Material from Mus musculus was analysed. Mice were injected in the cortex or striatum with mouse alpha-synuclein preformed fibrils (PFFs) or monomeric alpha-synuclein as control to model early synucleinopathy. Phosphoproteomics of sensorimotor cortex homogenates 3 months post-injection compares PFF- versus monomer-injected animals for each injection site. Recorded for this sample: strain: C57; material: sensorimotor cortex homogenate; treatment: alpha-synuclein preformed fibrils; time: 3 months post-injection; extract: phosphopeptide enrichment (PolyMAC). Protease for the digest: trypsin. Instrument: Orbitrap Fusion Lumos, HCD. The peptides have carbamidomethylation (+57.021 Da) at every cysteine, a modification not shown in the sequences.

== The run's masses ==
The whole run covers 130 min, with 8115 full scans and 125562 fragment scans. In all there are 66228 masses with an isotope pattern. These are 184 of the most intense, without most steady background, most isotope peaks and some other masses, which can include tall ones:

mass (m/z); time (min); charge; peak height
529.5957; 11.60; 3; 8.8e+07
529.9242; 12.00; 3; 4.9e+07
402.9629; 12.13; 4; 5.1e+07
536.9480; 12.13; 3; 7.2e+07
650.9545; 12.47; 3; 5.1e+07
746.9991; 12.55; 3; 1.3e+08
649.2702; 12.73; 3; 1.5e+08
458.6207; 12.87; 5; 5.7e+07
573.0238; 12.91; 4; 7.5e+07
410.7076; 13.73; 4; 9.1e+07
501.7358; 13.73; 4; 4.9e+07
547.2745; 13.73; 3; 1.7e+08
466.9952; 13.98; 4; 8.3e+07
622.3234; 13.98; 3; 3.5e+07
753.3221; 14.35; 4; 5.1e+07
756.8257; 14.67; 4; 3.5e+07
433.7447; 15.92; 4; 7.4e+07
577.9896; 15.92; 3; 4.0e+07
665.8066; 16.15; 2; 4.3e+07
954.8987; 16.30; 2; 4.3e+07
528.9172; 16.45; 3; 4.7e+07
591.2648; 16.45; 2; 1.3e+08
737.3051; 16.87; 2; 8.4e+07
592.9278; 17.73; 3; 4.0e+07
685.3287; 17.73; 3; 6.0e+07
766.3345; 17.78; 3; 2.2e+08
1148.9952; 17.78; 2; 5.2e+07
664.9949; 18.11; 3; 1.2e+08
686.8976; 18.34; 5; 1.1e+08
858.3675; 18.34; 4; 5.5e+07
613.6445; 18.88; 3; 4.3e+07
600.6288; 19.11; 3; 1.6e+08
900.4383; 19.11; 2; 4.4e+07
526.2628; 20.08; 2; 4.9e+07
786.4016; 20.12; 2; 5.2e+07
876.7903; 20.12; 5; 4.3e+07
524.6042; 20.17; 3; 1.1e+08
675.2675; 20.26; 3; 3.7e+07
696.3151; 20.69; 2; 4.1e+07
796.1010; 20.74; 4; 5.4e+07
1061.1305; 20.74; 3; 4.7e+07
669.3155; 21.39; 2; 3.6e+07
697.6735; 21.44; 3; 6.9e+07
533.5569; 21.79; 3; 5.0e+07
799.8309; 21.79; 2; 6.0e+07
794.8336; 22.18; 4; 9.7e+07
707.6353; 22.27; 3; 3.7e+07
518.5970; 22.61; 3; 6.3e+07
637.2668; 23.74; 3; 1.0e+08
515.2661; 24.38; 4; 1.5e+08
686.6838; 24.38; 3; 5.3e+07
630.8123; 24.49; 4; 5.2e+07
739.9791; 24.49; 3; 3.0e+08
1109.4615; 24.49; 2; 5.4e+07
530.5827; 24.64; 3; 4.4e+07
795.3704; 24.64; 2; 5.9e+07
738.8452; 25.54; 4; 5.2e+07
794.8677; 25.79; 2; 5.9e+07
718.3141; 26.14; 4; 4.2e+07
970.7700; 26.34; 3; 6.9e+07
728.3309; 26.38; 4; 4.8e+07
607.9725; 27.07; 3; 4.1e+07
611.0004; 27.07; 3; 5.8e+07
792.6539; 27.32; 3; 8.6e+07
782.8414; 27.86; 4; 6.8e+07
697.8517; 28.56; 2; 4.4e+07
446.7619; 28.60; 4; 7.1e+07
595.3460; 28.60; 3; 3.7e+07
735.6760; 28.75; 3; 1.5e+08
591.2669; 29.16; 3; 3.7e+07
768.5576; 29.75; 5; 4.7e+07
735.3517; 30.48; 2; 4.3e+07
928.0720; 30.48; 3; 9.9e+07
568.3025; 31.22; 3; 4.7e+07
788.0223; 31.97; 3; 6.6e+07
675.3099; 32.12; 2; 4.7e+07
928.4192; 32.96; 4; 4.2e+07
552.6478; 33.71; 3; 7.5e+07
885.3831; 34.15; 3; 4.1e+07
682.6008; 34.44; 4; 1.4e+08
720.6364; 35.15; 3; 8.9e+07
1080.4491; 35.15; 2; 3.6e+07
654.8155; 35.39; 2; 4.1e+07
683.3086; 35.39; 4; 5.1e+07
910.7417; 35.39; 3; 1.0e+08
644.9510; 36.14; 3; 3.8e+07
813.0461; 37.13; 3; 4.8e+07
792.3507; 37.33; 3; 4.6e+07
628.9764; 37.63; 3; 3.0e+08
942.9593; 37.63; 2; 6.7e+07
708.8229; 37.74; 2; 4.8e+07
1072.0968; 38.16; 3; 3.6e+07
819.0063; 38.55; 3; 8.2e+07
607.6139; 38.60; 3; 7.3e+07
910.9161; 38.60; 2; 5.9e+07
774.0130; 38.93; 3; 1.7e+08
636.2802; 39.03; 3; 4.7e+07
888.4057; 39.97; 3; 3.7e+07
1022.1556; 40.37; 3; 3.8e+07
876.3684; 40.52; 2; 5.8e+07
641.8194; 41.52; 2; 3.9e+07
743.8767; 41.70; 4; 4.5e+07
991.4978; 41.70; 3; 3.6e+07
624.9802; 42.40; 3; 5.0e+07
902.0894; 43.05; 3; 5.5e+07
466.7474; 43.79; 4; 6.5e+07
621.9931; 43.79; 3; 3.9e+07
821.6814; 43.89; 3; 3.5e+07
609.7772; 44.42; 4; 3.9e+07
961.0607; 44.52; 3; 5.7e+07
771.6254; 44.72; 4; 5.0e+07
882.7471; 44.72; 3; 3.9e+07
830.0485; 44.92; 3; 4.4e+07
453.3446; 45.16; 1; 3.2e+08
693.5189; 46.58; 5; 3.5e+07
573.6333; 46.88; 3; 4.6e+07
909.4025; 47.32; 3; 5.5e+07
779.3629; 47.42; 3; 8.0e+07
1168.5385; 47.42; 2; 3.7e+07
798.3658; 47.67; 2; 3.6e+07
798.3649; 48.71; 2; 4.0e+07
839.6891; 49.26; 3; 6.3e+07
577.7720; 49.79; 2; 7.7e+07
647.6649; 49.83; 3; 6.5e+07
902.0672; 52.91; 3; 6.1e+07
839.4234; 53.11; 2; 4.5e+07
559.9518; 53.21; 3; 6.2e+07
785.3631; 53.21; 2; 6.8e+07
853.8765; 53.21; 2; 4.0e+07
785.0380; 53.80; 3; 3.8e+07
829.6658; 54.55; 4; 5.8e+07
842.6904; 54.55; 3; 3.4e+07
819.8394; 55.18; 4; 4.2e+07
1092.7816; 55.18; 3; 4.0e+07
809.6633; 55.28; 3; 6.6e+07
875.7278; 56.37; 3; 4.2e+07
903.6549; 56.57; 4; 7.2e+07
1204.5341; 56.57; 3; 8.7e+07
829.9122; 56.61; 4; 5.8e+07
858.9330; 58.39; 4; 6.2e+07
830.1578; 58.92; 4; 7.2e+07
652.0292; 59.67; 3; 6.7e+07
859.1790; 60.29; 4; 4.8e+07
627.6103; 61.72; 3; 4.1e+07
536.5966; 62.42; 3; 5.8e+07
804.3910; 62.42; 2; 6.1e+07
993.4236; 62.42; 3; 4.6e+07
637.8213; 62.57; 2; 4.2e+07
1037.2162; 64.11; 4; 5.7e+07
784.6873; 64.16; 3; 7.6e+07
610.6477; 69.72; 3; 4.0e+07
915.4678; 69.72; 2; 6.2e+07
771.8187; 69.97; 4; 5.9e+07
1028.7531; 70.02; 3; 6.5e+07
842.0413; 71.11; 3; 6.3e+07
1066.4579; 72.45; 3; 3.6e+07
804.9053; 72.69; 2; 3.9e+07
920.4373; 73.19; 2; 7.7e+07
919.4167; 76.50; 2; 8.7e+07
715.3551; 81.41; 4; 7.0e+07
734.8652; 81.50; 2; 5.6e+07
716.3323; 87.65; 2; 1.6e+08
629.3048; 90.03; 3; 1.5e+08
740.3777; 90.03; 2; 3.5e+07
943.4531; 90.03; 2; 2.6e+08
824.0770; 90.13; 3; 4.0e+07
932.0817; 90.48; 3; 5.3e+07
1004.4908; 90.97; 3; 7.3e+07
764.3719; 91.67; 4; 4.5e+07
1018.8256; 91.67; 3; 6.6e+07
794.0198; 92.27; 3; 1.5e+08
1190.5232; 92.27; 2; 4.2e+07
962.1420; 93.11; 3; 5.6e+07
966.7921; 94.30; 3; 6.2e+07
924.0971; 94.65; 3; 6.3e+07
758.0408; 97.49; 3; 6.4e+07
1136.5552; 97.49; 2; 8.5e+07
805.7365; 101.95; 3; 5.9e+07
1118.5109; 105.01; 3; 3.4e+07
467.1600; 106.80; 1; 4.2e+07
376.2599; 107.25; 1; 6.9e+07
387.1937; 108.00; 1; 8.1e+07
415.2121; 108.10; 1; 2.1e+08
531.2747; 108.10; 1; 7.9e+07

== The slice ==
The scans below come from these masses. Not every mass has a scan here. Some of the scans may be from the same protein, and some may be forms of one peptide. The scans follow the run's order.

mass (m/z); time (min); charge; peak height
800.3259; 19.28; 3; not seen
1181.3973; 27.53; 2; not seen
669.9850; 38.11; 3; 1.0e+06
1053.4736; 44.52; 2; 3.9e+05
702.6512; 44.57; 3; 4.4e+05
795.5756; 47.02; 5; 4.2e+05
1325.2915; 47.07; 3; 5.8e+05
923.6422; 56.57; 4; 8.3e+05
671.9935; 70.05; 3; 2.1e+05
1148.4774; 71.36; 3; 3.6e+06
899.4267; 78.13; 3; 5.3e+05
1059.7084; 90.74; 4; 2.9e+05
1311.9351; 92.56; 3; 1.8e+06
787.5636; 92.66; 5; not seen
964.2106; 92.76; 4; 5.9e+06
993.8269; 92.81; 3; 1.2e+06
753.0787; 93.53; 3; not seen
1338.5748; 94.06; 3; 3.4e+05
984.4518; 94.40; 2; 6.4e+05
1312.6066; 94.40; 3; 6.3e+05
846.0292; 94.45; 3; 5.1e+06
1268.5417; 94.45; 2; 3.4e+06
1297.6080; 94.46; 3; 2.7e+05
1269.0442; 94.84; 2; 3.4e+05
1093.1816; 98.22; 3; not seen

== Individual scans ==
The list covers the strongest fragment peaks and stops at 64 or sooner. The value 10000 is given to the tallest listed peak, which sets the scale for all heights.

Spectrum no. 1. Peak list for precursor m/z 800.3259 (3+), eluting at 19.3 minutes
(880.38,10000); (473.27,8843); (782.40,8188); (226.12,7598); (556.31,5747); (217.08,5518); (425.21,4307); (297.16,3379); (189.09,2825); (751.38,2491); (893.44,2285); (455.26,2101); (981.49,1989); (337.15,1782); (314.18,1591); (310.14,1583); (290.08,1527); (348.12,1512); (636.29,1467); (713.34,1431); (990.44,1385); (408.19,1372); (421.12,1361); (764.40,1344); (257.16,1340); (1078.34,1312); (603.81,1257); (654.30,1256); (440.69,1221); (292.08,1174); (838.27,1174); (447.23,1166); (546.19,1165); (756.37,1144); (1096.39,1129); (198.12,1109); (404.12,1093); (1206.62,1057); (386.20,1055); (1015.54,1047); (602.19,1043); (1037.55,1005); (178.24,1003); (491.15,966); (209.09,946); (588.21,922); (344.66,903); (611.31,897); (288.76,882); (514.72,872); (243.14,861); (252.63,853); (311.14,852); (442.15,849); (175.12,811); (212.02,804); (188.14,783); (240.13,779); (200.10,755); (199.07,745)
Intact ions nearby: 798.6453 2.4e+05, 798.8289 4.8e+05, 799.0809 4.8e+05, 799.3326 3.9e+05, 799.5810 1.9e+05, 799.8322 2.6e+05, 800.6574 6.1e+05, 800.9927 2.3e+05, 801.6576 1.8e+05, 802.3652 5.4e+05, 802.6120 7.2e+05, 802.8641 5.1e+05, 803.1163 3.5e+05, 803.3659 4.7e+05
Best candidate: SEMCENSEQPQAQPET[Phospho]PTQK, 90%
Protein: Reticulon-3 (Rtn3, Q9ES97)
Peak labels: 189.09: a2 | 198.12: internal-QP-CO | 199.07: b2-H2O | 200.10: internal-QA | 217.08: b2 | 226.12: internal-QP | 257.16: y2-H2O | 290.08: internal-CE | 292.08: internal-MC | 297.16: internal-PQA | 348.12: b3 | 404.12: internal-CEN | 421.12: internal-EMC | 425.21: internal-QPQA | 440.69: y7²⁺ | 455.26: y4-H2O | 473.27: y4 | 556.31: y5-H3PO4 | 603.81: y11-H3PO4²⁺ | 782.40: y7-H3PO4 | 838.27: b7 | 880.38: y7 | 981.49: y9-H3PO4 | 990.44: y8-H2O | 1078.34: b9-NH3 | 1206.62: y11-H3PO4

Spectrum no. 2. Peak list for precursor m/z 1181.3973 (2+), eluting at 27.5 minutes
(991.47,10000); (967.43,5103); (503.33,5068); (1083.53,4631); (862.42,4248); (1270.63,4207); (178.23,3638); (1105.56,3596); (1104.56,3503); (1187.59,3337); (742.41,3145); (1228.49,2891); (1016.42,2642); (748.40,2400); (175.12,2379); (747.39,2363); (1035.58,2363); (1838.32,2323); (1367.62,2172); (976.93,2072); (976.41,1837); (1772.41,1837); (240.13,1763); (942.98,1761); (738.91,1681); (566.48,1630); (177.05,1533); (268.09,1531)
Best candidate: unidentified

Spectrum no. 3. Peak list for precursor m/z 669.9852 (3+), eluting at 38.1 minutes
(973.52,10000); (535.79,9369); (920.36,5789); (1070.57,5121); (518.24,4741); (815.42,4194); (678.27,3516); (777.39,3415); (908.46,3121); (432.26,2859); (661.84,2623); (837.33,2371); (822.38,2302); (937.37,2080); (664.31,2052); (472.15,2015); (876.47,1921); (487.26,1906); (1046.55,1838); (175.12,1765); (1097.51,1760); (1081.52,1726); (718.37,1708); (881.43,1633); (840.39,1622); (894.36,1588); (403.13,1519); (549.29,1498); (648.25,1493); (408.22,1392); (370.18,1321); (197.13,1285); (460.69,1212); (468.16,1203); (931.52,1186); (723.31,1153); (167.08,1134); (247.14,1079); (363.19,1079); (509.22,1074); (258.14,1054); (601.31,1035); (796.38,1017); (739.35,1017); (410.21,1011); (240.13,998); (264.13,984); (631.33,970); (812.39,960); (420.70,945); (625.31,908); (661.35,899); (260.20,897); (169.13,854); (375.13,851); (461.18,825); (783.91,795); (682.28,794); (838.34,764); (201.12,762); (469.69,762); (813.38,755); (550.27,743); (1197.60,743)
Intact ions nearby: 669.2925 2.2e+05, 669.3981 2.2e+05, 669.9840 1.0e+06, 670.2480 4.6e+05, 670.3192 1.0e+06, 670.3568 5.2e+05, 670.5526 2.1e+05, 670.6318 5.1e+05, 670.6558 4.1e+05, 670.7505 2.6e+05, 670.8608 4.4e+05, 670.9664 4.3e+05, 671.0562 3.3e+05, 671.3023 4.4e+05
Best candidate: SGRS[Phospho]PTGNTPPVIDSVSEK, 80% or S[Phospho]GRSPTGNTPPVIDSVSEK, 20%
Protein: Adenomatous polyposis coli protein (Apc, Q61315)
Peak labels (first sequence): 169.13: internal-PV-CO | 197.13: internal-PV | 258.14: y2-H2O | 363.19: y3 | 370.18: b4-H3PO4 | 420.70: b9-H3PO4²⁺ | 460.69: b9-H2O²⁺ | 461.18: b9-NH3²⁺ | 468.16: b4 | 469.69: b9²⁺ | 487.26: y9²⁺ | 509.22: b10-H2O²⁺ | 535.79: y10²⁺ | 549.29: y5 | 625.31: b7-H3PO4 | 648.25: b6-H2O | 664.31: y6 | 739.35: b8-H3PO4 | 777.39: y7 | 837.33: b8 | 840.39: b9-H3PO4 | 876.47: y8 | 920.36: b9-H2O | 973.52: y9 | 1070.57: y10

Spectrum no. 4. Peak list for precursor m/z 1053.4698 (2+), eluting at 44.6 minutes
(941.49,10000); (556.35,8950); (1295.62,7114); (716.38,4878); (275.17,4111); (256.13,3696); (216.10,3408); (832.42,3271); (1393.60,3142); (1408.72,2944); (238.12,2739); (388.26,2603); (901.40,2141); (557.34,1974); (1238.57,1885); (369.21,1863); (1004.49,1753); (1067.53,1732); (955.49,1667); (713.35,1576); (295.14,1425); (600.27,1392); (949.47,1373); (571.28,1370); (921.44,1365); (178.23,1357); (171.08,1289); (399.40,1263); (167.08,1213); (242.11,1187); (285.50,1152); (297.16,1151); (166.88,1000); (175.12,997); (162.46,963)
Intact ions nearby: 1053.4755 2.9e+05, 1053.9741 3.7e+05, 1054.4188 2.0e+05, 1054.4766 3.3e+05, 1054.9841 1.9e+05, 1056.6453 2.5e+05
Best candidate: SGAEPSALGGGGGS[Phospho]PGACPALGAK, 90%
Protein: Reticulon-3 (Rtn3, Q9ES97)
Peak labels: 216.10: b3 | 238.12: internal-PSA-H2O | 256.13: internal-PSA | 275.17: y3 | 369.21: internal-PSAL | 388.26: y4 | 556.35: y6 | 713.35: b8 | 716.38: y7 | 832.42: y20-H3PO4²⁺ | 941.49: y10 | 1004.49: precursor-H3PO4²⁺ | 1067.53: y12-H3PO4 | 1295.62: y16-H3PO4 | 1393.60: y16 | 1408.72: y17-H3PO4

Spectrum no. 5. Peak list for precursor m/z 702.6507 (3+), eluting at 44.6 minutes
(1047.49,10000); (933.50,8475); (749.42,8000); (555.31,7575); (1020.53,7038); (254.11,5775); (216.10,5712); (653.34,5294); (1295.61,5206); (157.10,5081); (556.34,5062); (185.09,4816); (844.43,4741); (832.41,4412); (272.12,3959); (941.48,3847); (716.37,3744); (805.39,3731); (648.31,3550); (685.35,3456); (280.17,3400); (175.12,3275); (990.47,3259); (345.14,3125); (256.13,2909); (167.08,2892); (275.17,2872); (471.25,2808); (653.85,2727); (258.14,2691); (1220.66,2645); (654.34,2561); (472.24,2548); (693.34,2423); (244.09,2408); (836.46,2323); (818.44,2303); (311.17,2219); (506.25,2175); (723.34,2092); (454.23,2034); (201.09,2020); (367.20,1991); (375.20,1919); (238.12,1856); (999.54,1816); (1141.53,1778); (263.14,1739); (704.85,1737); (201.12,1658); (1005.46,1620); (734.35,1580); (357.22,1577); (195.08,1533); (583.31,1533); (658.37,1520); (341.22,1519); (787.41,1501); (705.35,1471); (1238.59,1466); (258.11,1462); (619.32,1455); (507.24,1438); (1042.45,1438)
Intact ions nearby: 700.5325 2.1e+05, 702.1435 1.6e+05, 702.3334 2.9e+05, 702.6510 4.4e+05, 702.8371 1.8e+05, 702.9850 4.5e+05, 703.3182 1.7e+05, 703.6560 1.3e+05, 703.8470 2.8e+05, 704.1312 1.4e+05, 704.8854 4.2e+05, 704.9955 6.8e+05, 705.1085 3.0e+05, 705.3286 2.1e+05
The same neutral mass as scan 4, at another charge and at about the same time. Shared peaks include that scan's b3, y3, y6, y7 and y10.
Best candidate: SGAEPSALGGGGGS[Phospho]PGACPALGAK, 90%
Protein: Reticulon-3 (Rtn3, Q9ES97)
Peak labels: 201.12: y2-NH3 | 216.10: b3 | 238.12: internal-PSA-H2O | 256.13: internal-PSA | 258.14: y3-NH3 | 275.17: y3 | 345.14: b4 | 471.25: y10²⁺ | 556.34: y6 | 648.31: y16-H3PO4²⁺ | 704.85: y17-H3PO4²⁺ | 716.37: y7 | 787.41: y8 | 832.41: y20-H3PO4²⁺ | 844.43: y9 | 941.48: y10 | 1238.59: y15-H3PO4 | 1295.61: y16-H3PO4

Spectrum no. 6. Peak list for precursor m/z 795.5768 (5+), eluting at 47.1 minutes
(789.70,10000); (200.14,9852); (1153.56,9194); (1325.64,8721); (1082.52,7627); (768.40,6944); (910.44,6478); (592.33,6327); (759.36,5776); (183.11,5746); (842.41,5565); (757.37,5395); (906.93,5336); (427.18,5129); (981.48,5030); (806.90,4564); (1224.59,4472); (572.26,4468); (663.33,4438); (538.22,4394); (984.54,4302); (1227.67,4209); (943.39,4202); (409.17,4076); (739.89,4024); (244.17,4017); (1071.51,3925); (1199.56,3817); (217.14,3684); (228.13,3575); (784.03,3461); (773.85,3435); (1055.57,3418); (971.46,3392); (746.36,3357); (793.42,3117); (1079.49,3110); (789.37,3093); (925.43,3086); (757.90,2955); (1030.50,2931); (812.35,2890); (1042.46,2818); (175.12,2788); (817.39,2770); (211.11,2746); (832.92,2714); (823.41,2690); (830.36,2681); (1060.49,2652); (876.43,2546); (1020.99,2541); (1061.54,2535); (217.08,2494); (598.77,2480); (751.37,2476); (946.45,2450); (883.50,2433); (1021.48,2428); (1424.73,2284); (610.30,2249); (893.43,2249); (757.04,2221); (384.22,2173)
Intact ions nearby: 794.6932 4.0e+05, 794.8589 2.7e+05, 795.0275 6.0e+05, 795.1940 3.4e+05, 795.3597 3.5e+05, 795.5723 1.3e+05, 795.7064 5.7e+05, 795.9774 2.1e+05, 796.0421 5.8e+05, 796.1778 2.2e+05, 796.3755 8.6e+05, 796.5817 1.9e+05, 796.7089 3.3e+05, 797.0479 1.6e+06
Best candidate: KANSTQEPSQQPASSGASPLSASEGPES[Phospho]PGSSRPSVAGLR, 90%
Protein: PDZ and LIM domain protein 5 (Pdlim5, Q8CI51)
Peak labels: 175.12: y1 | 183.11: b2-NH3 | 200.14: b2 | 228.13: internal-VAG | 592.33: y12²⁺ | 739.89: y15-H3PO4²⁺ | 759.36: b7 | 768.40: y16-H3PO4²⁺ | 817.39: y16²⁺ | 832.92: y17-H3PO4²⁺ | 876.43: y18-H3PO4²⁺ | 893.43: y28³⁺ | 925.43: y18²⁺ | 1071.51: b10 | 1199.56: b11

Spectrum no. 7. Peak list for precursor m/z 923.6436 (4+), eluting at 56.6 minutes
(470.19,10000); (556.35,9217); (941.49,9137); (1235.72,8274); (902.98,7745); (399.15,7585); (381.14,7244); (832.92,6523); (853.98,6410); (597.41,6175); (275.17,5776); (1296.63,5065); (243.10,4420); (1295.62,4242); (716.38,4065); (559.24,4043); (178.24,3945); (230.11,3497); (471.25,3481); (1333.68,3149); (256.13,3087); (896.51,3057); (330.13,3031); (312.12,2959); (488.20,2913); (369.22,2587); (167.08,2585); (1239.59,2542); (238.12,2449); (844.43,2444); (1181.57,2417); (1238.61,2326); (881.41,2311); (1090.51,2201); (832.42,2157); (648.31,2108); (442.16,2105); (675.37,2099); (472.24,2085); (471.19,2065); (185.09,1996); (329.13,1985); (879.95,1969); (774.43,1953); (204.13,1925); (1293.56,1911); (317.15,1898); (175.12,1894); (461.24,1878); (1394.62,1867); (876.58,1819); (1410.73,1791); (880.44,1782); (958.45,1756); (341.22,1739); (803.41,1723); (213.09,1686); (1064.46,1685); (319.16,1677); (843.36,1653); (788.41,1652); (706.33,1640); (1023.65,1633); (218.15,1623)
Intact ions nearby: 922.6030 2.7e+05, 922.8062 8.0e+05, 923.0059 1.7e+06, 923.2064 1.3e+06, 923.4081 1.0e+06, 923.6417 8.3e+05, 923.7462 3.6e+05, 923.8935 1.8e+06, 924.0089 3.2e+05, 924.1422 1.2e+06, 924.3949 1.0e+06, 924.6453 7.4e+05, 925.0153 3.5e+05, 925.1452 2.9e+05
Against scan 5, this peptide measures about 1585.62 Da heavier. The peaks in common include that scan's y3, y6, y7, y9, y10 and y10²⁺.
Best candidate: [Acetyl]-AESSAATQS[Phospho]PSVSSSSSGAEPSALGGGGGS[Phospho]PGACPALGAK, 75%
Protein: Reticulon-3 (Rtn3, Q9ES97), if the peptide is right
Peak labels: 167.08: internal-PS-H2O | 185.09: internal-PS | 218.15: y2 | 230.11: internal-TQ | 238.12: internal-PSA-H2O | 243.10: b2 | 256.13: internal-PSA | 275.17: y3 | 312.12: b3-H2O | 317.15: internal-SSAA | 329.13: internal-ACP | 330.13: b3 | 399.15: b4-H2O | 470.19: b5-H2O | 471.25: y10²⁺ | 488.20: b5 | 556.35: y6 | 559.24: b6 | 648.31: y16-H3PO4²⁺ | 716.38: y7 | 832.42: y20-H3PO4²⁺ | 844.43: y9 | 881.41: y20²⁺ | 941.49: y10 | 1181.57: y14-H3PO4 | 1238.61: y15-H3PO4 | 1295.62: y16-H3PO4 | 1296.63: y16-H3PO4 13C

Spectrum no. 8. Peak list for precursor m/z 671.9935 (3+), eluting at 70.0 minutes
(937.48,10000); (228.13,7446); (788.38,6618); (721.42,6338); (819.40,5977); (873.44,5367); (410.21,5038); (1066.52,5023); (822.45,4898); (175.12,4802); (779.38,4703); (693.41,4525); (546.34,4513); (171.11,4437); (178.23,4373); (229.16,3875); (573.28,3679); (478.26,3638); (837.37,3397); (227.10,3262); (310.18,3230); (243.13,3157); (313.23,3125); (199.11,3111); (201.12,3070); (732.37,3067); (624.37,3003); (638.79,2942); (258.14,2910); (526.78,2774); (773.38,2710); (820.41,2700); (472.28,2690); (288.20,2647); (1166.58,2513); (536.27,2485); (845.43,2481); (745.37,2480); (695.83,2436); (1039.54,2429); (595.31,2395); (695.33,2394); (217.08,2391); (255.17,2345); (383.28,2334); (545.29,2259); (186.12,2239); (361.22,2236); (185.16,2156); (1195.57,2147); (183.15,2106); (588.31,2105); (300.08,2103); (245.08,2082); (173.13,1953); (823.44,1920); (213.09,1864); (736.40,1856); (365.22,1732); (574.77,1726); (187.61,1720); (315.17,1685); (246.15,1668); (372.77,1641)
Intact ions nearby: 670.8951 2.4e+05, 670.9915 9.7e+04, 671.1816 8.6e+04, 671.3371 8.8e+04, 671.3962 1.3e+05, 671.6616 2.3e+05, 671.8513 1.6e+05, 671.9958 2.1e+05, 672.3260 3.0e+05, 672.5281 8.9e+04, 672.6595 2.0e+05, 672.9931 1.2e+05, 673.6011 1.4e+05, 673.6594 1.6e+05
Best candidate: RLIYFEDEQ[Deamidated]PPTLS[Phospho]PK, 60% or RLIYFEDEQPPTLS[Phospho]PK with an M+1 precursor, 30%
Protein: a variant or close relative of Calcium-activated potassium channel subunit alpha-1 (Kcnma1, Q08460)
Peak labels (first sequence): 361.22: y7-H3PO4²⁺ | 383.28: b3 | 410.21: y7²⁺ | 546.34: b4 | 624.37: y6-H3PO4 | 693.41: b5 | 695.33: b11²⁺ | 695.83: b11²⁺ 13C | 721.42: y7-H3PO4 | 819.40: y7 | 822.45: b6 | 937.48: b7 | 1066.52: b8 | 1195.57: b9

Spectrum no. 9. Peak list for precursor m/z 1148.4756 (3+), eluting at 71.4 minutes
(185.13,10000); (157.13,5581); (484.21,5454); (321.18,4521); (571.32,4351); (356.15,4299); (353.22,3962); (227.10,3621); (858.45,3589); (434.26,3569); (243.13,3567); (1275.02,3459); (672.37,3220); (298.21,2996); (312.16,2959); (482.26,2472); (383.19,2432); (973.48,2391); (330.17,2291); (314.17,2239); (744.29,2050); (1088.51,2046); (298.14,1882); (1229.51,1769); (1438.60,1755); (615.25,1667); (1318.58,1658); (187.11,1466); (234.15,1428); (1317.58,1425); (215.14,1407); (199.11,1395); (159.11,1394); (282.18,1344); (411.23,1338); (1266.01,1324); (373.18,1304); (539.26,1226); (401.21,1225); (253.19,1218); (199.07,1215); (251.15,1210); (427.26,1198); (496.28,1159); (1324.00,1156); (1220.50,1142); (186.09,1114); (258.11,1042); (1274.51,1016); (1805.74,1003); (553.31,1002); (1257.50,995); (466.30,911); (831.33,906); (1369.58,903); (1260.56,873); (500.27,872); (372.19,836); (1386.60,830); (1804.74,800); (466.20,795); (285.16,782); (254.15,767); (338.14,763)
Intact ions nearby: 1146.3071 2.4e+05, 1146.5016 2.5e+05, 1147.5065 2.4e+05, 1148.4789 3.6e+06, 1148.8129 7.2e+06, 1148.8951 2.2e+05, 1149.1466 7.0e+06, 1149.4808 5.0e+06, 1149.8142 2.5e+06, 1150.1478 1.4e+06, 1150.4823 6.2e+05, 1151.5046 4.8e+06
Best candidate: IALESVGQPEEQMESGNCS[Phospho]GGDDDWTHLSSK, 80% or IALESVGQPEEQMES[Phospho]GNCSGGDDDWTHLSSK, 20%
Protein: Sequestosome-1 (Sqstm1, Q64337)
Peak labels (first sequence): 157.13: a2 | 185.13: b2 | 234.15: y2 | 285.16: internal-VGQ | 298.21: b3 | 312.16: internal-LES-H2O | 314.17: internal-ALE | 321.18: y3 | 330.17: internal-LES | 338.14: internal-PEE-H2O | 356.15: internal-PEE | 372.19: internal-SVGQ | 373.18: internal-ESVG | 401.21: internal-ALES | 427.26: b4 | 434.26: y4 | 484.21: internal-QPEE | 496.28: b5-H2O | 553.31: y5-H2O | 571.32: y5 | 615.25: internal-PEEQM | 672.37: y6 | 744.29: internal-PEEQME | 858.45: y7 | 973.48: y8 | 1088.51: y9 | 1260.56: y11 | 1274.51: y23-H3PO4²⁺ | 1317.58: y12 | 1318.58: y12 13C | 1386.60: y13-H3PO4 | 1804.74: y17-H3PO4 | 1805.74: y17-H3PO4 13C

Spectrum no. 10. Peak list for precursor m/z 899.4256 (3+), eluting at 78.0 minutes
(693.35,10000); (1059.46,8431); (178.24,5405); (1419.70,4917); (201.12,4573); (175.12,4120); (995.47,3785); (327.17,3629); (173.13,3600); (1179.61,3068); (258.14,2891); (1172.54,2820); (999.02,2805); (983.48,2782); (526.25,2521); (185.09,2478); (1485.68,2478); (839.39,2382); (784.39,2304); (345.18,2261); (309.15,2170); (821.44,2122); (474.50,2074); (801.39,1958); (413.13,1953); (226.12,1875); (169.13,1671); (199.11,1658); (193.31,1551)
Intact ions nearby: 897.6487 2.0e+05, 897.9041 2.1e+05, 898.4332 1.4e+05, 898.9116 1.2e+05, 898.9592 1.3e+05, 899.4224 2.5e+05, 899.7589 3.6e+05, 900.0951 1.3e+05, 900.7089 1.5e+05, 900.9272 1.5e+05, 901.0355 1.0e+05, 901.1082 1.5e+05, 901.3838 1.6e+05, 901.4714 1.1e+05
Best candidate: SGISLGSPFHLT[Phospho]PDQEEKPFTSNK, 45% or SGISLGS[Phospho]PFHLTPDQEEKPFTSNK, 40%
Protein: Adenomatous polyposis coli protein (Apc, Q61315)
Peak labels (first sequence): 258.14: b3 | 327.17: b4-H2O | 345.18: b4 | 693.35: y6 | 821.44: y7 | 983.48: b10 | 1179.61: b12-H3PO4 | 1419.70: y12

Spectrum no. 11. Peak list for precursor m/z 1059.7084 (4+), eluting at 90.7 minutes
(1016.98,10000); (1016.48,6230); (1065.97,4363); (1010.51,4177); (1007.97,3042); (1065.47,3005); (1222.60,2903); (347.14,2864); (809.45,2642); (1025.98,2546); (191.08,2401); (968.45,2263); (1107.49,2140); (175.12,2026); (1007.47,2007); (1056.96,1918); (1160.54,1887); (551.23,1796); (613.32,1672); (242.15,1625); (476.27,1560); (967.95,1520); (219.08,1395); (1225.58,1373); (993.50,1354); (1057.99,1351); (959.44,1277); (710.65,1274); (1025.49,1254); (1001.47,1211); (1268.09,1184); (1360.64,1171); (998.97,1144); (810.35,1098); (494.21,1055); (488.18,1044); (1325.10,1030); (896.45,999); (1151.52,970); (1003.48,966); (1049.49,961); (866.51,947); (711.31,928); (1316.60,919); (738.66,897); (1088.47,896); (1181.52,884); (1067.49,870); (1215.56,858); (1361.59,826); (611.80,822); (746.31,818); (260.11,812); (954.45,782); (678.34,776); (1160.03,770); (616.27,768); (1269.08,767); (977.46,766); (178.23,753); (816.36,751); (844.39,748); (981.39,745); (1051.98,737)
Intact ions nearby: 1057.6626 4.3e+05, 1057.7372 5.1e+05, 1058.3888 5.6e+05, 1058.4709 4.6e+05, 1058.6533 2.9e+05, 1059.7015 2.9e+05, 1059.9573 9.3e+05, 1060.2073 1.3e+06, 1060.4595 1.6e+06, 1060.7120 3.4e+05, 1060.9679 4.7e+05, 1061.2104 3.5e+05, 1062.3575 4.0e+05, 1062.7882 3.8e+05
Best candidate: SMQFDDSIGVLQANS[Phospho]QGFTPPGMDRSS[Phospho]PDNSPVHGMLR, 35% or SMQFDDSIGVLQANSQGFT[Phospho]PPGMDRSS[Phospho]PDNSPVHGMLR, 30% or SMQFDDS[Phospho]IGVLQANSQGFTPPGMDRSS[Phospho]PDNSPVHGMLR, 10% or SMQFDDSIGVLQANS[Phospho]QGFTPPGMDRS[Phospho]SPDNSPVHGMLR, 5%
Protein: Calcium-activated potassium channel subunit alpha-1 (Kcnma1, Q08460), if the peptide is right
Peak labels (first sequence): 175.12: y1 | 191.08: a2 | 219.08: b2 | 242.15: internal-LQ | 260.11: internal-MQ | 347.14: b3 | 476.27: y4 | 494.21: b4 | 611.80: y11²⁺ | 613.32: y5 | 710.65: y19³⁺ | 809.45: y7 | 967.95: y18-H3PO4²⁺ | 981.39: b9 | 993.50: y9-NH3 | 1010.51: y9 | 1016.48: y19-H3PO4²⁺ | 1016.98: y19-H3PO4²⁺ 13C | 1056.96: y19-NH3²⁺ | 1065.47: y19²⁺ | 1065.97: y19²⁺ 13C | 1107.49: y20-NH3²⁺ | 1222.60: y11

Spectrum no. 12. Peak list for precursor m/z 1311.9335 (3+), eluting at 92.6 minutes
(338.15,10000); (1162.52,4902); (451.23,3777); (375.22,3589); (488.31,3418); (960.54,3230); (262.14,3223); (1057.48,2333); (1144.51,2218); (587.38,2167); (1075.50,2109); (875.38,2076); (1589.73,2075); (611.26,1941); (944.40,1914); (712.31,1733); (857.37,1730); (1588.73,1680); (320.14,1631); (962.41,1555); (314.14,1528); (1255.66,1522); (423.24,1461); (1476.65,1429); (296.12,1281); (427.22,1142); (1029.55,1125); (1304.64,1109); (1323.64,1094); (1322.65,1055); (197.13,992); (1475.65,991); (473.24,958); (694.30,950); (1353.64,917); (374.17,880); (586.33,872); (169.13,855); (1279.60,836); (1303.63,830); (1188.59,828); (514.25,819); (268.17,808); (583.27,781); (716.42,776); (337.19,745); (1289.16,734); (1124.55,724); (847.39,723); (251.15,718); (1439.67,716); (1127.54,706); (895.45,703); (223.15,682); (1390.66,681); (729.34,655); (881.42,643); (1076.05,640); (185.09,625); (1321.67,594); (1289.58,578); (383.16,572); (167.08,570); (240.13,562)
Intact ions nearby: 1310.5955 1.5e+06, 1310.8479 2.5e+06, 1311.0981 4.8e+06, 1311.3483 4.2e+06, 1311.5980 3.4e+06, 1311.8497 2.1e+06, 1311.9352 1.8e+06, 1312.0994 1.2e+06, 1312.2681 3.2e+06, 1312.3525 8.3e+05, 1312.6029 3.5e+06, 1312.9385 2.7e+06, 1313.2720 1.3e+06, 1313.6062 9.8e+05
Best candidate: AEHICTYSLSPSELPVASVEKDS[Phospho]PES[Phospho]PFEVIIDK, 80% or AEHICTYSLSPSELPVAS[Phospho]VEKDSPES[Phospho]PFEVIIDK, 15%
Protein: Reticulon-3 (Rtn3, Q9ES97)
Peak labels (first sequence): 167.08: internal-SP-H2O | 169.13: internal-PV-CO | 185.09: internal-SP | 197.13: internal-PV | 223.15: internal-HI-CO | 251.15: internal-HI | 262.14: y2 | 268.17: internal-PVA | 296.12: internal-PSE-H2O | 314.14: internal-PSE | 320.14: b3-H2O | 338.15: b3 | 374.17: internal-PFE | 375.22: y3 | 423.24: a4 | 427.22: internal-PSEL | 451.23: b4 | 473.24: internal-PFEV | 488.31: y4 | 586.33: internal-PFEVI | 587.38: y5 | 611.26: b5 | 694.30: b6-H2O | 712.31: b6 | 716.42: y6 | 857.37: b7-H2O | 875.38: b7 | 944.40: b8-H2O | 960.54: y8 | 962.41: b8 | 1057.48: b9-H2O | 1075.50: b9 | 1124.55: y20-H3PO4²⁺ | 1127.54: y9 | 1144.51: b10-H2O | 1162.52: b10 | 1255.66: y11-H3PO4 | 1353.64: y11 | 1475.65: b13 | 1476.65: b13 13C | 1588.73: b14 | 1589.73: b14 13C

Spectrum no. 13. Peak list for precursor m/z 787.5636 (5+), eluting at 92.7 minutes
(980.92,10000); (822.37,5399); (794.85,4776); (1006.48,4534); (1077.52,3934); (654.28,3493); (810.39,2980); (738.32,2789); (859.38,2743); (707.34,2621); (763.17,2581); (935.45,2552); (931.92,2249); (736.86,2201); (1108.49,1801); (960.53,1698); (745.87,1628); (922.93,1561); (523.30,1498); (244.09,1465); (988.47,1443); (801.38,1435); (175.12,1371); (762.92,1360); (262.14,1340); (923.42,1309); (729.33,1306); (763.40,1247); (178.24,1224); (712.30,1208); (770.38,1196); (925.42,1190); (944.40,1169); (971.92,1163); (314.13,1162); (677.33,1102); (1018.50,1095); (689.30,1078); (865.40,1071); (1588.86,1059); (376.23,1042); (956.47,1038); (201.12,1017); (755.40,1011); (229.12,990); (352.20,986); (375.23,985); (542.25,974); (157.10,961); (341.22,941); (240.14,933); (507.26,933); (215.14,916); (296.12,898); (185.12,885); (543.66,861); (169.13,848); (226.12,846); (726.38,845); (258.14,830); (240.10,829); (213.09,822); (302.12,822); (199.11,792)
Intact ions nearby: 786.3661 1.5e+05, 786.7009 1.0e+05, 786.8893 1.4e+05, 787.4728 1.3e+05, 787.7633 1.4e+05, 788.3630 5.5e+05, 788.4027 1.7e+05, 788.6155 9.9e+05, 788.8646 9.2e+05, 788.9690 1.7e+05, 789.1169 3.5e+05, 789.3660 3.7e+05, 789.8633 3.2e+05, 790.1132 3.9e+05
Best candidate: AEHICTYSLS[Phospho]PSELPVASVEKDSPES[Phospho]PFEVIIDK, 15% or AEHICTYSLSPSELPVASVEKDS[Phospho]PES[Phospho]PFEVIIDK, 15% or AEHICTYS[Phospho]LSPSELPVASVEKDSPES[Phospho]PFEVIIDK, 5% or AEHICTYSLS[Phospho]PSELPVASVEKDS[Phospho]PESPFEVIIDK, 5%
Protein: Reticulon-3 (Rtn3, Q9ES97), if the peptide is right
Peak labels (first sequence): 226.12: b4²⁺ | 262.14: y2 | 375.23: y3 | 677.33: y11²⁺ | 712.30: b6 | 729.33: b13-H3PO4²⁺ | 944.40: b8-H2O | 960.53: y8 | 1108.49: y29³⁺

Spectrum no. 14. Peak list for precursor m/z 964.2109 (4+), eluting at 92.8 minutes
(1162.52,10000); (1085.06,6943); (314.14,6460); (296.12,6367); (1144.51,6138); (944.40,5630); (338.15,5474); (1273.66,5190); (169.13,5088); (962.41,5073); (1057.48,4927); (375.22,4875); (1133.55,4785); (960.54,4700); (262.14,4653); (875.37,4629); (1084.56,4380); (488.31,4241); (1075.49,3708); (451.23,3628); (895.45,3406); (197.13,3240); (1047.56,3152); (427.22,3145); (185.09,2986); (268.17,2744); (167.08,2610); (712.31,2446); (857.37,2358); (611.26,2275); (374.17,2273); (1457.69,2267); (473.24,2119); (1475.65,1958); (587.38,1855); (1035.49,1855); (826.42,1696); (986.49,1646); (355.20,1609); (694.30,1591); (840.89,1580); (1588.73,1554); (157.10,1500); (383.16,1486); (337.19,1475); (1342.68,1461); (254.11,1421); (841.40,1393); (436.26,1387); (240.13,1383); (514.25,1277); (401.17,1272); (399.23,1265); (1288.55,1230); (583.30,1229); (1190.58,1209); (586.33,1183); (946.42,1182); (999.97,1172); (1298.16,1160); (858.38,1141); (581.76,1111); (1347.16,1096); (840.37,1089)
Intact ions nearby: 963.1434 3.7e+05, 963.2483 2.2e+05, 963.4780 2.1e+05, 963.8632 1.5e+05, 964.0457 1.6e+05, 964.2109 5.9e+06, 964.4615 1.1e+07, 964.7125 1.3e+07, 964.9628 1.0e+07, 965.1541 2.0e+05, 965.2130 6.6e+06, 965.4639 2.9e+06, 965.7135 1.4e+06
Best candidate: AEHICTYSLSPSELPVASVEKDS[Phospho]PESPFEVIIDK, 80% or AEHICTYSLSPSELPVAS[Phospho]VEKDSPESPFEVIIDK, 15%
Protein: Reticulon-3 (Rtn3, Q9ES97)
Peak labels (first sequence): 157.10: internal-SP-CO | 167.08: internal-SP-H2O | 169.13: internal-PV-CO | 185.09: internal-SP | 197.13: internal-PV | 262.14: y2 | 268.17: internal-PVA | 296.12: internal-PSE-H2O | 314.14: internal-PSE | 338.15: b3 | 355.20: internal-PVAS | 374.17: internal-PFE | 375.22: y3 | 401.17: internal-SPSE | 427.22: internal-PSEL | 451.23: b4 | 473.24: internal-PFEV | 488.31: y4 | 581.76: b10²⁺ | 586.33: internal-PFEVI | 587.38: y5 | 611.26: b5 | 694.30: b6-H2O | 712.31: b6 | 857.37: b7-H2O | 875.37: b7 | 944.40: b8-H2O | 960.54: y8 | 962.41: b8 | 986.49: y18-H3PO4²⁺ | 999.97: y17²⁺ | 1035.49: y18²⁺ | 1047.56: y9 | 1057.48: b9-H2O | 1075.49: b9 | 1084.56: y20-H3PO4²⁺ | 1085.06: y20-H3PO4²⁺ 13C | 1133.55: y20²⁺ | 1144.51: b10-H2O | 1162.52: b10 | 1273.66: y11 | 1342.68: y12-H3PO4 | 1475.65: b13 | 1588.73: b14

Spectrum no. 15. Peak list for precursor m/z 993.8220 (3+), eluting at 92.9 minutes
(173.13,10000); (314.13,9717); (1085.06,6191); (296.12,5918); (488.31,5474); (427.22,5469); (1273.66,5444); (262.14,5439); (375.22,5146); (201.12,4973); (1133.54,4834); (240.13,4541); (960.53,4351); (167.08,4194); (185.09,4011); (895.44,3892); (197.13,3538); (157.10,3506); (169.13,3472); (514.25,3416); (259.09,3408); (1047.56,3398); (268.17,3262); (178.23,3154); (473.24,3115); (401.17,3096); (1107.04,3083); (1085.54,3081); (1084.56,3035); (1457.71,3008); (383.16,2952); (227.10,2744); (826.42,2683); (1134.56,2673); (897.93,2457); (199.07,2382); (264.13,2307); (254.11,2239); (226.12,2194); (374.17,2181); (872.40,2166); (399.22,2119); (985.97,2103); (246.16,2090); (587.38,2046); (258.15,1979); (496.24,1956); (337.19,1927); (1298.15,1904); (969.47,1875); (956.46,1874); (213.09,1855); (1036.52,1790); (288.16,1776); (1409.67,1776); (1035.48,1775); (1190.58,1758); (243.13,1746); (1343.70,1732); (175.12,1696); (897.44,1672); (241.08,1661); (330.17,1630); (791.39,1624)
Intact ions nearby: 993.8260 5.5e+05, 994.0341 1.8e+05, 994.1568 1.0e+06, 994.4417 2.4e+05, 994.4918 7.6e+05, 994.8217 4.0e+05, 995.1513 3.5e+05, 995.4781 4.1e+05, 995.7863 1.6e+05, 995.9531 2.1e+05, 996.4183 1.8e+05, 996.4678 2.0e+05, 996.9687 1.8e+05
Best candidate: SLSPSELPVASVEKDS[Phospho]PESPFEVIIDK, 95%
Protein: Reticulon-3 (Rtn3, Q9ES97)
Peak labels: 173.13: a2 | 201.12: b2 | 240.13: internal-VAS-H2O | 258.15: internal-VAS | 262.14: y2 | 268.17: internal-PVA | 288.16: b3 | 296.12: internal-PSE-H2O | 314.13: internal-PSE | 330.17: internal-SEL | 374.17: internal-PFE | 375.22: y3 | 401.17: internal-SPSE | 427.22: internal-PSEL | 473.24: internal-PFEV | 488.31: y4 | 587.38: y5 | 897.93: y15-H2O²⁺ | 956.46: y16²⁺ | 960.53: y8 | 1035.48: y18²⁺ | 1047.56: y9 | 1084.56: y20-H3PO4²⁺ | 1085.06: y20-H3PO4²⁺ 13C | 1133.54: y20²⁺ | 1273.66: y11 | 1298.15: y23²⁺ | 1457.71: y13-H3PO4

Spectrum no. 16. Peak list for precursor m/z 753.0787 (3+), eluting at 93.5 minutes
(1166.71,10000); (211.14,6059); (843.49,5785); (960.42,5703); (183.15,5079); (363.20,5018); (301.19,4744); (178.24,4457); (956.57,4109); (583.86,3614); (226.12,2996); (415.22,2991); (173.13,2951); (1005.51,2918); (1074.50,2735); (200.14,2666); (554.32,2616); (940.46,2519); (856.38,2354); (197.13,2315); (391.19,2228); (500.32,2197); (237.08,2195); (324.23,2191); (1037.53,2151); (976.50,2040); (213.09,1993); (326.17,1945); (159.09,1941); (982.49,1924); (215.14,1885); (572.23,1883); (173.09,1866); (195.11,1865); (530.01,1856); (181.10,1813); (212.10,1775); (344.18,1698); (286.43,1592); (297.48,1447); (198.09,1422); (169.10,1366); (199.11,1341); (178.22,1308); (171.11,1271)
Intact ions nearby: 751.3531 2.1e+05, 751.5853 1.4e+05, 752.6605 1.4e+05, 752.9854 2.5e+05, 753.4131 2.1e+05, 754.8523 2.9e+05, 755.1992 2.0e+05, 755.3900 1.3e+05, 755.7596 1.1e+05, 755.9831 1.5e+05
Best candidate: QPSIT[Phospho]TGVNIPIITELAKPGK, 40% or QPS[Phospho]ITTGVNIPIITELAKPGK, 35% or QPSITT[Phospho]GVNIPIITELAKPGK, 20%
Protein: Calcium-activated potassium channel subunit alpha-1 (Kcnma1, Q08460)
Peak labels (first sequence): 226.12: b2 | 301.19: y3 | 324.23: internal-IPI | 326.17: internal-ITE-H2O | 344.18: internal-ITE | 415.22: internal-TELA | 500.32: y5 | 554.32: internal-PIITE | 583.86: y11²⁺ | 843.49: y8 | 956.57: y9 | 960.42: b9-H2O | 1166.71: y11

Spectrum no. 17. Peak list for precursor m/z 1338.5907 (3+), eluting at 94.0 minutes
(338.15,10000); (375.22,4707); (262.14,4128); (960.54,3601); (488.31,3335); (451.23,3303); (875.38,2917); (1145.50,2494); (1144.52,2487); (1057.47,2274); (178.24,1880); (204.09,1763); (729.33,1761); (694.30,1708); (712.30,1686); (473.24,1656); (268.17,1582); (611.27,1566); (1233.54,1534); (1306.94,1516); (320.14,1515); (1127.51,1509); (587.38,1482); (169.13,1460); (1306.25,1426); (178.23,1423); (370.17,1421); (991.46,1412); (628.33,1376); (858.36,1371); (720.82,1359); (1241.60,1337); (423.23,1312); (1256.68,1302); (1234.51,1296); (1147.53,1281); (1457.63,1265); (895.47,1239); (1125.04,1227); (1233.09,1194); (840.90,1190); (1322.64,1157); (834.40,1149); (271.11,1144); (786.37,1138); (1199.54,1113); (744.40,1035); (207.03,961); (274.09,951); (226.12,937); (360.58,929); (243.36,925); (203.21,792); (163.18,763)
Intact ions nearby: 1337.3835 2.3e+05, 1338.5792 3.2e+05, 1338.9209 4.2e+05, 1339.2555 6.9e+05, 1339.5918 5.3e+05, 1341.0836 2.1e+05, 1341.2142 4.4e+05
Best candidate: AEHICTYSLS[Phospho]PSELPVASVEKDS[Phospho]PES[Phospho]PFEVIIDK, 40% or AEHICTYS[Phospho]LSPSELPVASVEKDS[Phospho]PES[Phospho]PFEVIIDK, 15% or AEHICTYSLS[Phospho]PSELPVAS[Phospho]VEKDSPES[Phospho]PFEVIIDK, 10% or AEHICTYSLSPS[Phospho]ELPVASVEKDS[Phospho]PES[Phospho]PFEVIIDK, 5%
Protein: Reticulon-3 (Rtn3, Q9ES97), if the peptide is right
Peak labels (first sequence): 226.12: b4²⁺ | 262.14: y2 | 268.17: internal-PVA | 320.14: b3-H2O | 338.15: b3 | 375.22: y3 | 451.23: b4 | 473.24: internal-PFEV | 488.31: y4 | 587.38: y5 | 611.27: b5 | 628.33: y11-H3PO4²⁺ | 694.30: b6-H2O | 712.30: b6 | 875.38: b7 | 960.54: y8 | 1057.47: b9-H2O | 1144.52: b10-H3PO4 | 1457.63: b13-H3PO4

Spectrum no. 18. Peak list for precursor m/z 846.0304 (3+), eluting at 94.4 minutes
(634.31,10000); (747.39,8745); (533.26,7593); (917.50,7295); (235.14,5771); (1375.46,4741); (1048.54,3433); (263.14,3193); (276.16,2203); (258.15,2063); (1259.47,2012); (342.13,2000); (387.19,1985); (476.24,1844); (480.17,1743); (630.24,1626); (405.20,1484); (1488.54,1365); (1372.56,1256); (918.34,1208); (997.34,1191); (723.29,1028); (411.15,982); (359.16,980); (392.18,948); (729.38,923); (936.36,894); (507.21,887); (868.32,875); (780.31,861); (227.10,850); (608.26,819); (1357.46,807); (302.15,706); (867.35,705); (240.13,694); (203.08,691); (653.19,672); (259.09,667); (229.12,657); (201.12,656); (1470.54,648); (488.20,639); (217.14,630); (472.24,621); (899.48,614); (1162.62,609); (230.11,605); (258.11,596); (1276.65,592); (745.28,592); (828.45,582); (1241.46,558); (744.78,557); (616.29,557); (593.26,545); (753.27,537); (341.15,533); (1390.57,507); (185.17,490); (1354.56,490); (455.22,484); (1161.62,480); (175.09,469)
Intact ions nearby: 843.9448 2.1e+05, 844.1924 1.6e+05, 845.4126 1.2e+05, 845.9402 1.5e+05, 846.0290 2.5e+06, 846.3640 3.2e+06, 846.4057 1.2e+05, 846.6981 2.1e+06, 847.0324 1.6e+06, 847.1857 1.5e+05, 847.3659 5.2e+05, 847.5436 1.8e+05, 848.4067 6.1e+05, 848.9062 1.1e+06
Best candidate: YVEDTDGSS[Phospho]PEDLMAVLTGAEEK, 90% or YVEDTDGS[Phospho]SPEDLMAVLTGAEEK, 5%
Protein: Reticulon-3 (Rtn3, Q9ES97)
Peak labels (first sequence): 175.09: internal-MA-CO | 201.12: internal-VE-CO | 203.08: internal-MA | 227.10: internal-PE | 229.12: internal-VE | 230.11: internal-TGA | 235.14: a2 | 258.11: internal-GAE | 258.15: y2-H2O | 259.09: internal-EE | 263.14: b2 | 276.16: y2 | 302.15: internal-MAV | 342.13: internal-PED | 359.16: internal-TGAE | 387.19: y3-H2O | 392.18: b3 | 405.20: y3 | 455.22: internal-PEDL | 476.24: y4 | 507.21: b4 | 533.26: y5 | 608.26: b5 | 616.29: y6-H2O | 634.31: y6 | 723.29: b6 | 729.38: y7-H2O | 747.39: y7 | 780.31: b7 | 828.45: y8-H2O | 867.35: b8 | 899.48: y9-H2O | 917.50: y9 | 936.36: b9-H3PO4 | 1048.54: y10 | 1161.62: y11 | 1162.62: y11 13C | 1276.65: y12 | 1357.46: b12-H2O | 1375.46: b12 | 1390.57: b13-H3PO4 | 1470.54: b13-H2O | 1488.54: b13

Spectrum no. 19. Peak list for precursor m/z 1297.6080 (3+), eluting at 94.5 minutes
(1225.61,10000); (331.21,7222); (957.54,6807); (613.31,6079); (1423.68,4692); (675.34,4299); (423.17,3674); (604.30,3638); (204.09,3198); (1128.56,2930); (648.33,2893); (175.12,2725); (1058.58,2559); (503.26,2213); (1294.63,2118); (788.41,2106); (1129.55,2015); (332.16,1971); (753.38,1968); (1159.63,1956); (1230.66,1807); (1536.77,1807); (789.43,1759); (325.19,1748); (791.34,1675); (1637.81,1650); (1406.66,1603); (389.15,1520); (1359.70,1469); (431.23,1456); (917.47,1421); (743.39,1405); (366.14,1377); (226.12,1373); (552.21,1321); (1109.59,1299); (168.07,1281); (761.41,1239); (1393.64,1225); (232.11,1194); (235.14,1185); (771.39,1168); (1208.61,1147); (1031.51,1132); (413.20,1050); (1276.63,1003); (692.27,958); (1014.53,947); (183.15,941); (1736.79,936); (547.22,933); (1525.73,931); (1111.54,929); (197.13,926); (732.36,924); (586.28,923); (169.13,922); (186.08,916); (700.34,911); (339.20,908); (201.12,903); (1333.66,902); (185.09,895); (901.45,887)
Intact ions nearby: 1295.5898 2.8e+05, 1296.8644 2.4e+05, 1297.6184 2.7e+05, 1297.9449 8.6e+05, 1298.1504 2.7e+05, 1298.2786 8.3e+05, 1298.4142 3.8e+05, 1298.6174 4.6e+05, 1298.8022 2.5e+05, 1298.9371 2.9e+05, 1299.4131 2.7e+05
Best candidate: VYCVEGTPINFSTATSLSDLTIES[Phospho]PPNELATGDGVR, 90%
Protein: Adenomatous polyposis coli protein (Apc, Q61315)
Peak labels: 175.12: y1 | 201.12: internal-SL | 235.14: a2 | 325.19: internal-PIN | 331.21: y3 | 389.15: internal-CVE | 423.17: b3 | 503.26: y5 | 552.21: internal-YCVE | 604.30: y6 | 613.31: y12²⁺ | 675.34: y7 | 771.39: y8-NH3 | 788.41: y8 | 791.34: b7-H2O | 917.47: y9 | 1031.51: y10 | 1111.54: y11-NH3 | 1128.56: y11 | 1208.61: y12-NH3 | 1225.61: y12 | 1294.63: y13-H3PO4 | 1423.68: y14-H3PO4 | 1536.77: y15-H3PO4 | 1637.81: y16-H3PO4

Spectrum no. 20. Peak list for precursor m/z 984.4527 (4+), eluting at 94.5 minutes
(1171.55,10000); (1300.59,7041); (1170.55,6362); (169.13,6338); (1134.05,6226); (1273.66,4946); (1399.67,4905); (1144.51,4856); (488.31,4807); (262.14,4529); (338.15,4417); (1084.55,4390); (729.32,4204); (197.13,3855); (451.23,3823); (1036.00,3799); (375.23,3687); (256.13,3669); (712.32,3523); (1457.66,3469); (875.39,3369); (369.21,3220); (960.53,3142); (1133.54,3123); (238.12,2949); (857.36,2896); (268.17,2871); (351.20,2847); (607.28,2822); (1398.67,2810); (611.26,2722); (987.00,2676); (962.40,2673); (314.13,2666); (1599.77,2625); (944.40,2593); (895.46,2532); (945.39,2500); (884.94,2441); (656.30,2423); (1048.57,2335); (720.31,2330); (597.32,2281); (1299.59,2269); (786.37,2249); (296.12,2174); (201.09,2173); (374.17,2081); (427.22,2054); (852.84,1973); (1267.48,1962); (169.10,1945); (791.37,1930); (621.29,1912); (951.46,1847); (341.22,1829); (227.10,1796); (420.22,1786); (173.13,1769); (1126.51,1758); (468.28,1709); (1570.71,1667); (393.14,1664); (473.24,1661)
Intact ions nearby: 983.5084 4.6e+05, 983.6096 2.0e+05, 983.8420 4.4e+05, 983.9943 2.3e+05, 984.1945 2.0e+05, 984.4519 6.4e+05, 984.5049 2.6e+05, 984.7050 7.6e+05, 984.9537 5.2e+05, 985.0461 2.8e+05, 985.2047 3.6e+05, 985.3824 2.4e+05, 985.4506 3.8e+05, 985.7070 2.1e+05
Best candidate: AEHICTYSLS[Phospho]PSELPVASVEKDS[Phospho]PESPFEVIIDK with an M+1 precursor, 50% or AEHICTYSLS[Phospho]PSELPVAS[Phospho]VEKDSPESPFEVIIDK with an M+1 precursor, 35%
Protein: Reticulon-3 (Rtn3, Q9ES97)
Peak labels (first sequence): 201.09: b2 | 262.14: y2 | 268.17: internal-PVA | 296.12: internal-PSE-H2O | 314.13: internal-PSE | 338.15: b3 | 374.17: internal-PFE | 375.23: y3 | 427.22: internal-PSEL | 451.23: b4 | 473.24: internal-PFEV | 488.31: y4 | 611.26: b5 | 621.29: b11-H3PO4²⁺ | 712.32: b6 | 729.32: b13-H3PO4²⁺ | 857.36: b7-H2O | 875.39: b7 | 944.40: b8-H2O | 960.53: y8 | 962.40: b8 | 1084.55: y20-H3PO4²⁺ | 1133.54: y20²⁺ | 1134.05: y20²⁺ 13C | 1144.51: b10-H3PO4 | 1273.66: y11 | 1457.66: b13-H3PO4 | 1570.71: b14-H3PO4

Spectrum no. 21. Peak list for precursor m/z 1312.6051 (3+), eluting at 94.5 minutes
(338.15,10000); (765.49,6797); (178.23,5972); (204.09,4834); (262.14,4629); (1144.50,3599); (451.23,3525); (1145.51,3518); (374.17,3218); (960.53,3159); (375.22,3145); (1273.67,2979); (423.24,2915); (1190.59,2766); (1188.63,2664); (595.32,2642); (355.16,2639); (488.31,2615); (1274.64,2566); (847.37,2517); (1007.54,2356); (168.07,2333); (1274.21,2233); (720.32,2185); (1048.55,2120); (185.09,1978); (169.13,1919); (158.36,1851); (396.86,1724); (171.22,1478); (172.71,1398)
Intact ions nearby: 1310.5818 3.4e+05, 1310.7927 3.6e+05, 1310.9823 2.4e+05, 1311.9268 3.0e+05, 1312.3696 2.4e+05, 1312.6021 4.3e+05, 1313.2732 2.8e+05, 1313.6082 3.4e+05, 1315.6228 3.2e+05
Best candidate: AEHICTYSLS[Phospho]PSELPVASVEKDS[Phospho]PESPFEVIIDK with an M+2 precursor, 25% or AEHICTYS[Phospho]LSPSELPVASVEKDS[Phospho]PESPFEVIIDK with an M+2 precursor, 5% or AEHICTYSLS[Phospho]PSELPVAS[Phospho]VEKDSPESPFEVIIDK with an M+2 precursor, 5% or AEHICTYSLS[Phospho]PS[Phospho]ELPVASVEKDSPESPFEVIIDK with an M+2 precursor, 5%
Protein: Reticulon-3 (Rtn3, Q9ES97), if the peptide is right
Peak labels (first sequence): 262.14: y2 | 338.15: b3 | 374.17: internal-PFE | 375.22: y3 | 423.24: y7-H2O²⁺ | 451.23: b4 | 488.31: y4 | 960.53: y8 | 1144.50: b10-H3PO4 | 1273.67: y11

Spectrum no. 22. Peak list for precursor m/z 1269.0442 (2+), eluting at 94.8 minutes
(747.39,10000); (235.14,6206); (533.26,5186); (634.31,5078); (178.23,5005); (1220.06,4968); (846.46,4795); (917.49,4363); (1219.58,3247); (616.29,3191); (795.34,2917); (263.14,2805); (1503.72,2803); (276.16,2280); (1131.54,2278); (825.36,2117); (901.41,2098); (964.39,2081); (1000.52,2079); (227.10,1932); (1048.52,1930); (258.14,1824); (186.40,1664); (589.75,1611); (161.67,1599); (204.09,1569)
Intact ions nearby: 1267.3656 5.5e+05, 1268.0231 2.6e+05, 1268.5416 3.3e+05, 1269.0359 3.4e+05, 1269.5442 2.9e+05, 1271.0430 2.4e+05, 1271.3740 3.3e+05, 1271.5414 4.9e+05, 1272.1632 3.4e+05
Best candidate: YVEDTDGSS[Phospho]PEDLMAVLTGAEEK with an M+1 precursor, 70% or YVEDTDGS[Phospho]SPEDLMAVLTGAEEK with an M+1 precursor, 15% or YVEDT[Phospho]DGSSPEDLMAVLTGAEEK with an M+1 precursor, 5%
Protein: Reticulon-3 (Rtn3, Q9ES97)
Peak labels (first sequence): 227.10: internal-PE | 235.14: a2 | 258.14: y2-H2O | 263.14: b2 | 276.16: y2 | 533.26: y5 | 616.29: y6-H2O | 634.31: y6 | 747.39: y7 | 846.46: y8 | 917.49: y9 | 1048.52: y10

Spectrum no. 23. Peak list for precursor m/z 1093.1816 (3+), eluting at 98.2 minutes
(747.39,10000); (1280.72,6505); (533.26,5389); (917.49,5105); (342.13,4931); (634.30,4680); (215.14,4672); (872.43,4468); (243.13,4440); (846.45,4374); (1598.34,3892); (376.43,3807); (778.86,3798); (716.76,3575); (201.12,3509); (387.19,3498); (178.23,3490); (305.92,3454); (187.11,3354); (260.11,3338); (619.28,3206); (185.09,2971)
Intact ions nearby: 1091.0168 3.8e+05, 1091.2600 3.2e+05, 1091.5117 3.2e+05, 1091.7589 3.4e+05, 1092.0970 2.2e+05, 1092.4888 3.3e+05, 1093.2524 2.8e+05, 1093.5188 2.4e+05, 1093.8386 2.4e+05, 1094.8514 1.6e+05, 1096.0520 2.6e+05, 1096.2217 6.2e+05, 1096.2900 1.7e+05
Best candidate: LESLLGKYVEDTDGSS[Phospho]PEDLMAVLTGAEEK with an M+1 precursor, 25% or LES[Phospho]LLGKYVEDTDGSSPEDLMAVLTGAEEK with an M+1 precursor, 15% or LESLLGKYVEDTDGS[Phospho]SPEDLMAVLTGAEEK with an M+1 precursor, 10% or LESLLGKY[Phospho]VEDTDGSSPEDLMAVLTGAEEK with an M+1 precursor, 5%
Protein: Reticulon-3 (Rtn3, Q9ES97), if the peptide is right
Peak labels (first sequence): 201.12: internal-SL | 215.14: a2 | 243.13: b2 | 342.13: internal-PED | 387.19: y3-H2O | 533.26: y5 | 634.30: y6 | 747.39: y7 | 846.45: y8 | 917.49: y9

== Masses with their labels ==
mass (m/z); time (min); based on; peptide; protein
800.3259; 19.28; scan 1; SEMCENSEQPQAQPET[Phospho]PTQK; Rtn3
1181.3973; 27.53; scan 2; unknown; -
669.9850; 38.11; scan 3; SGRS[Phospho]PTGNTPPVIDSVSEK (site uncertain); Apc
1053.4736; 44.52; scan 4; SGAEPSALGGGGGS[Phospho]PGACPALGAK; Rtn3
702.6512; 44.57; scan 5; SGAEPSALGGGGGS[Phospho]PGACPALGAK; Rtn3
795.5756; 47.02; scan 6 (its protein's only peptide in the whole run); KANSTQEPSQQPASSGASPLSASEGPES[Phospho]PGSSRPSVAGLR; Pdlim5 (rests on one peptide)
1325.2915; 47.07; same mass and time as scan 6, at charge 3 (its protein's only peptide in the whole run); KANSTQEPSQQPASSGASPLSASEGPES[Phospho]PGSSRPSVAGLR; Pdlim5 (rests on one peptide)
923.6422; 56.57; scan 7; [Acetyl]-AESSAATQS[Phospho]PSVSSSSSGAEPSALGGGGGS[Phospho]PGACPALGAK (uncertain); Rtn3, if the peptide is right
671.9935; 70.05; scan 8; RLIYFEDEQ[Deamidated]PPTLS[Phospho]PK (uncertain); a variant or close relative of Kcnma1
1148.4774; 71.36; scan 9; IALESVGQPEEQMESGNCS[Phospho]GGDDDWTHLSSK (site uncertain); Sqstm1
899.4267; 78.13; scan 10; SGISLGSPFHLT[Phospho]PDQEEKPFTSNK (site uncertain); Apc
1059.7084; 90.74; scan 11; SMQFDDSIGVLQANS[Phospho]QGFTPPGMDRSS[Phospho]PDNSPVHGMLR (only a guess); Kcnma1, if the peptide is right
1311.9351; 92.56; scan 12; AEHICTYSLSPSELPVASVEKDS[Phospho]PES[Phospho]PFEVIIDK (site uncertain); Rtn3
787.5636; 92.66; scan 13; AEHICTYSLS[Phospho]PSELPVASVEKDSPES[Phospho]PFEVIIDK (only a guess); Rtn3, if the peptide is right
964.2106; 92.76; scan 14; AEHICTYSLSPSELPVASVEKDS[Phospho]PESPFEVIIDK (site uncertain); Rtn3
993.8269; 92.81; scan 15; SLSPSELPVASVEKDS[Phospho]PESPFEVIIDK; Rtn3
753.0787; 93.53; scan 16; QPSIT[Phospho]TGVNIPIITELAKPGK (site uncertain); Kcnma1
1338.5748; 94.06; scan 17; AEHICTYSLS[Phospho]PSELPVASVEKDS[Phospho]PES[Phospho]PFEVIIDK (only a guess); Rtn3, if the peptide is right
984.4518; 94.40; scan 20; AEHICTYSLS[Phospho]PSELPVASVEKDS[Phospho]PESPFEVIIDK with an M+1 precursor (site uncertain); Rtn3
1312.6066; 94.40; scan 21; AEHICTYSLS[Phospho]PSELPVASVEKDS[Phospho]PESPFEVIIDK with an M+2 precursor (only a guess); Rtn3, if the peptide is right
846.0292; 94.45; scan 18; YVEDTDGSS[Phospho]PEDLMAVLTGAEEK (site uncertain); Rtn3
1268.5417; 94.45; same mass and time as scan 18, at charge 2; YVEDTDGSS[Phospho]PEDLMAVLTGAEEK (site uncertain); Rtn3
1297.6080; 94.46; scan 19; VYCVEGTPINFSTATSLSDLTIES[Phospho]PPNELATGDGVR; Apc
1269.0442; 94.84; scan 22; YVEDTDGSS[Phospho]PEDLMAVLTGAEEK with an M+1 precursor (site uncertain); Rtn3
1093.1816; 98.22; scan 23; LESLLGKYVEDTDGSS[Phospho]PEDLMAVLTGAEEK with an M+1 precursor (only a guess); Rtn3, if the peptide is right

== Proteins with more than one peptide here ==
- Scans 1, 4, 5, 12, 14, 15, 18, 20 and 22: 5 peptides of Reticulon-3 (Rtn3, Q9ES97). These scans cover residues 18-41, 208-241, 509-528 and 589-611 of its 964 residues. Scans 7, 13, 17, 21 and 23 may belong here too.
- Scans 3, 10 and 19: 3 peptides of Adenomatous polyposis coli protein (Apc, Q61315). These scans cover residues 1639-1674, 2140-2163 and 2671-2689 of its 2845 residues.
- Scans 8 and 16: 2 peptides of Calcium-activated potassium channel subunit alpha-1 (Kcnma1, Q08460) or of its close relatives. Scan 11 may belong here too.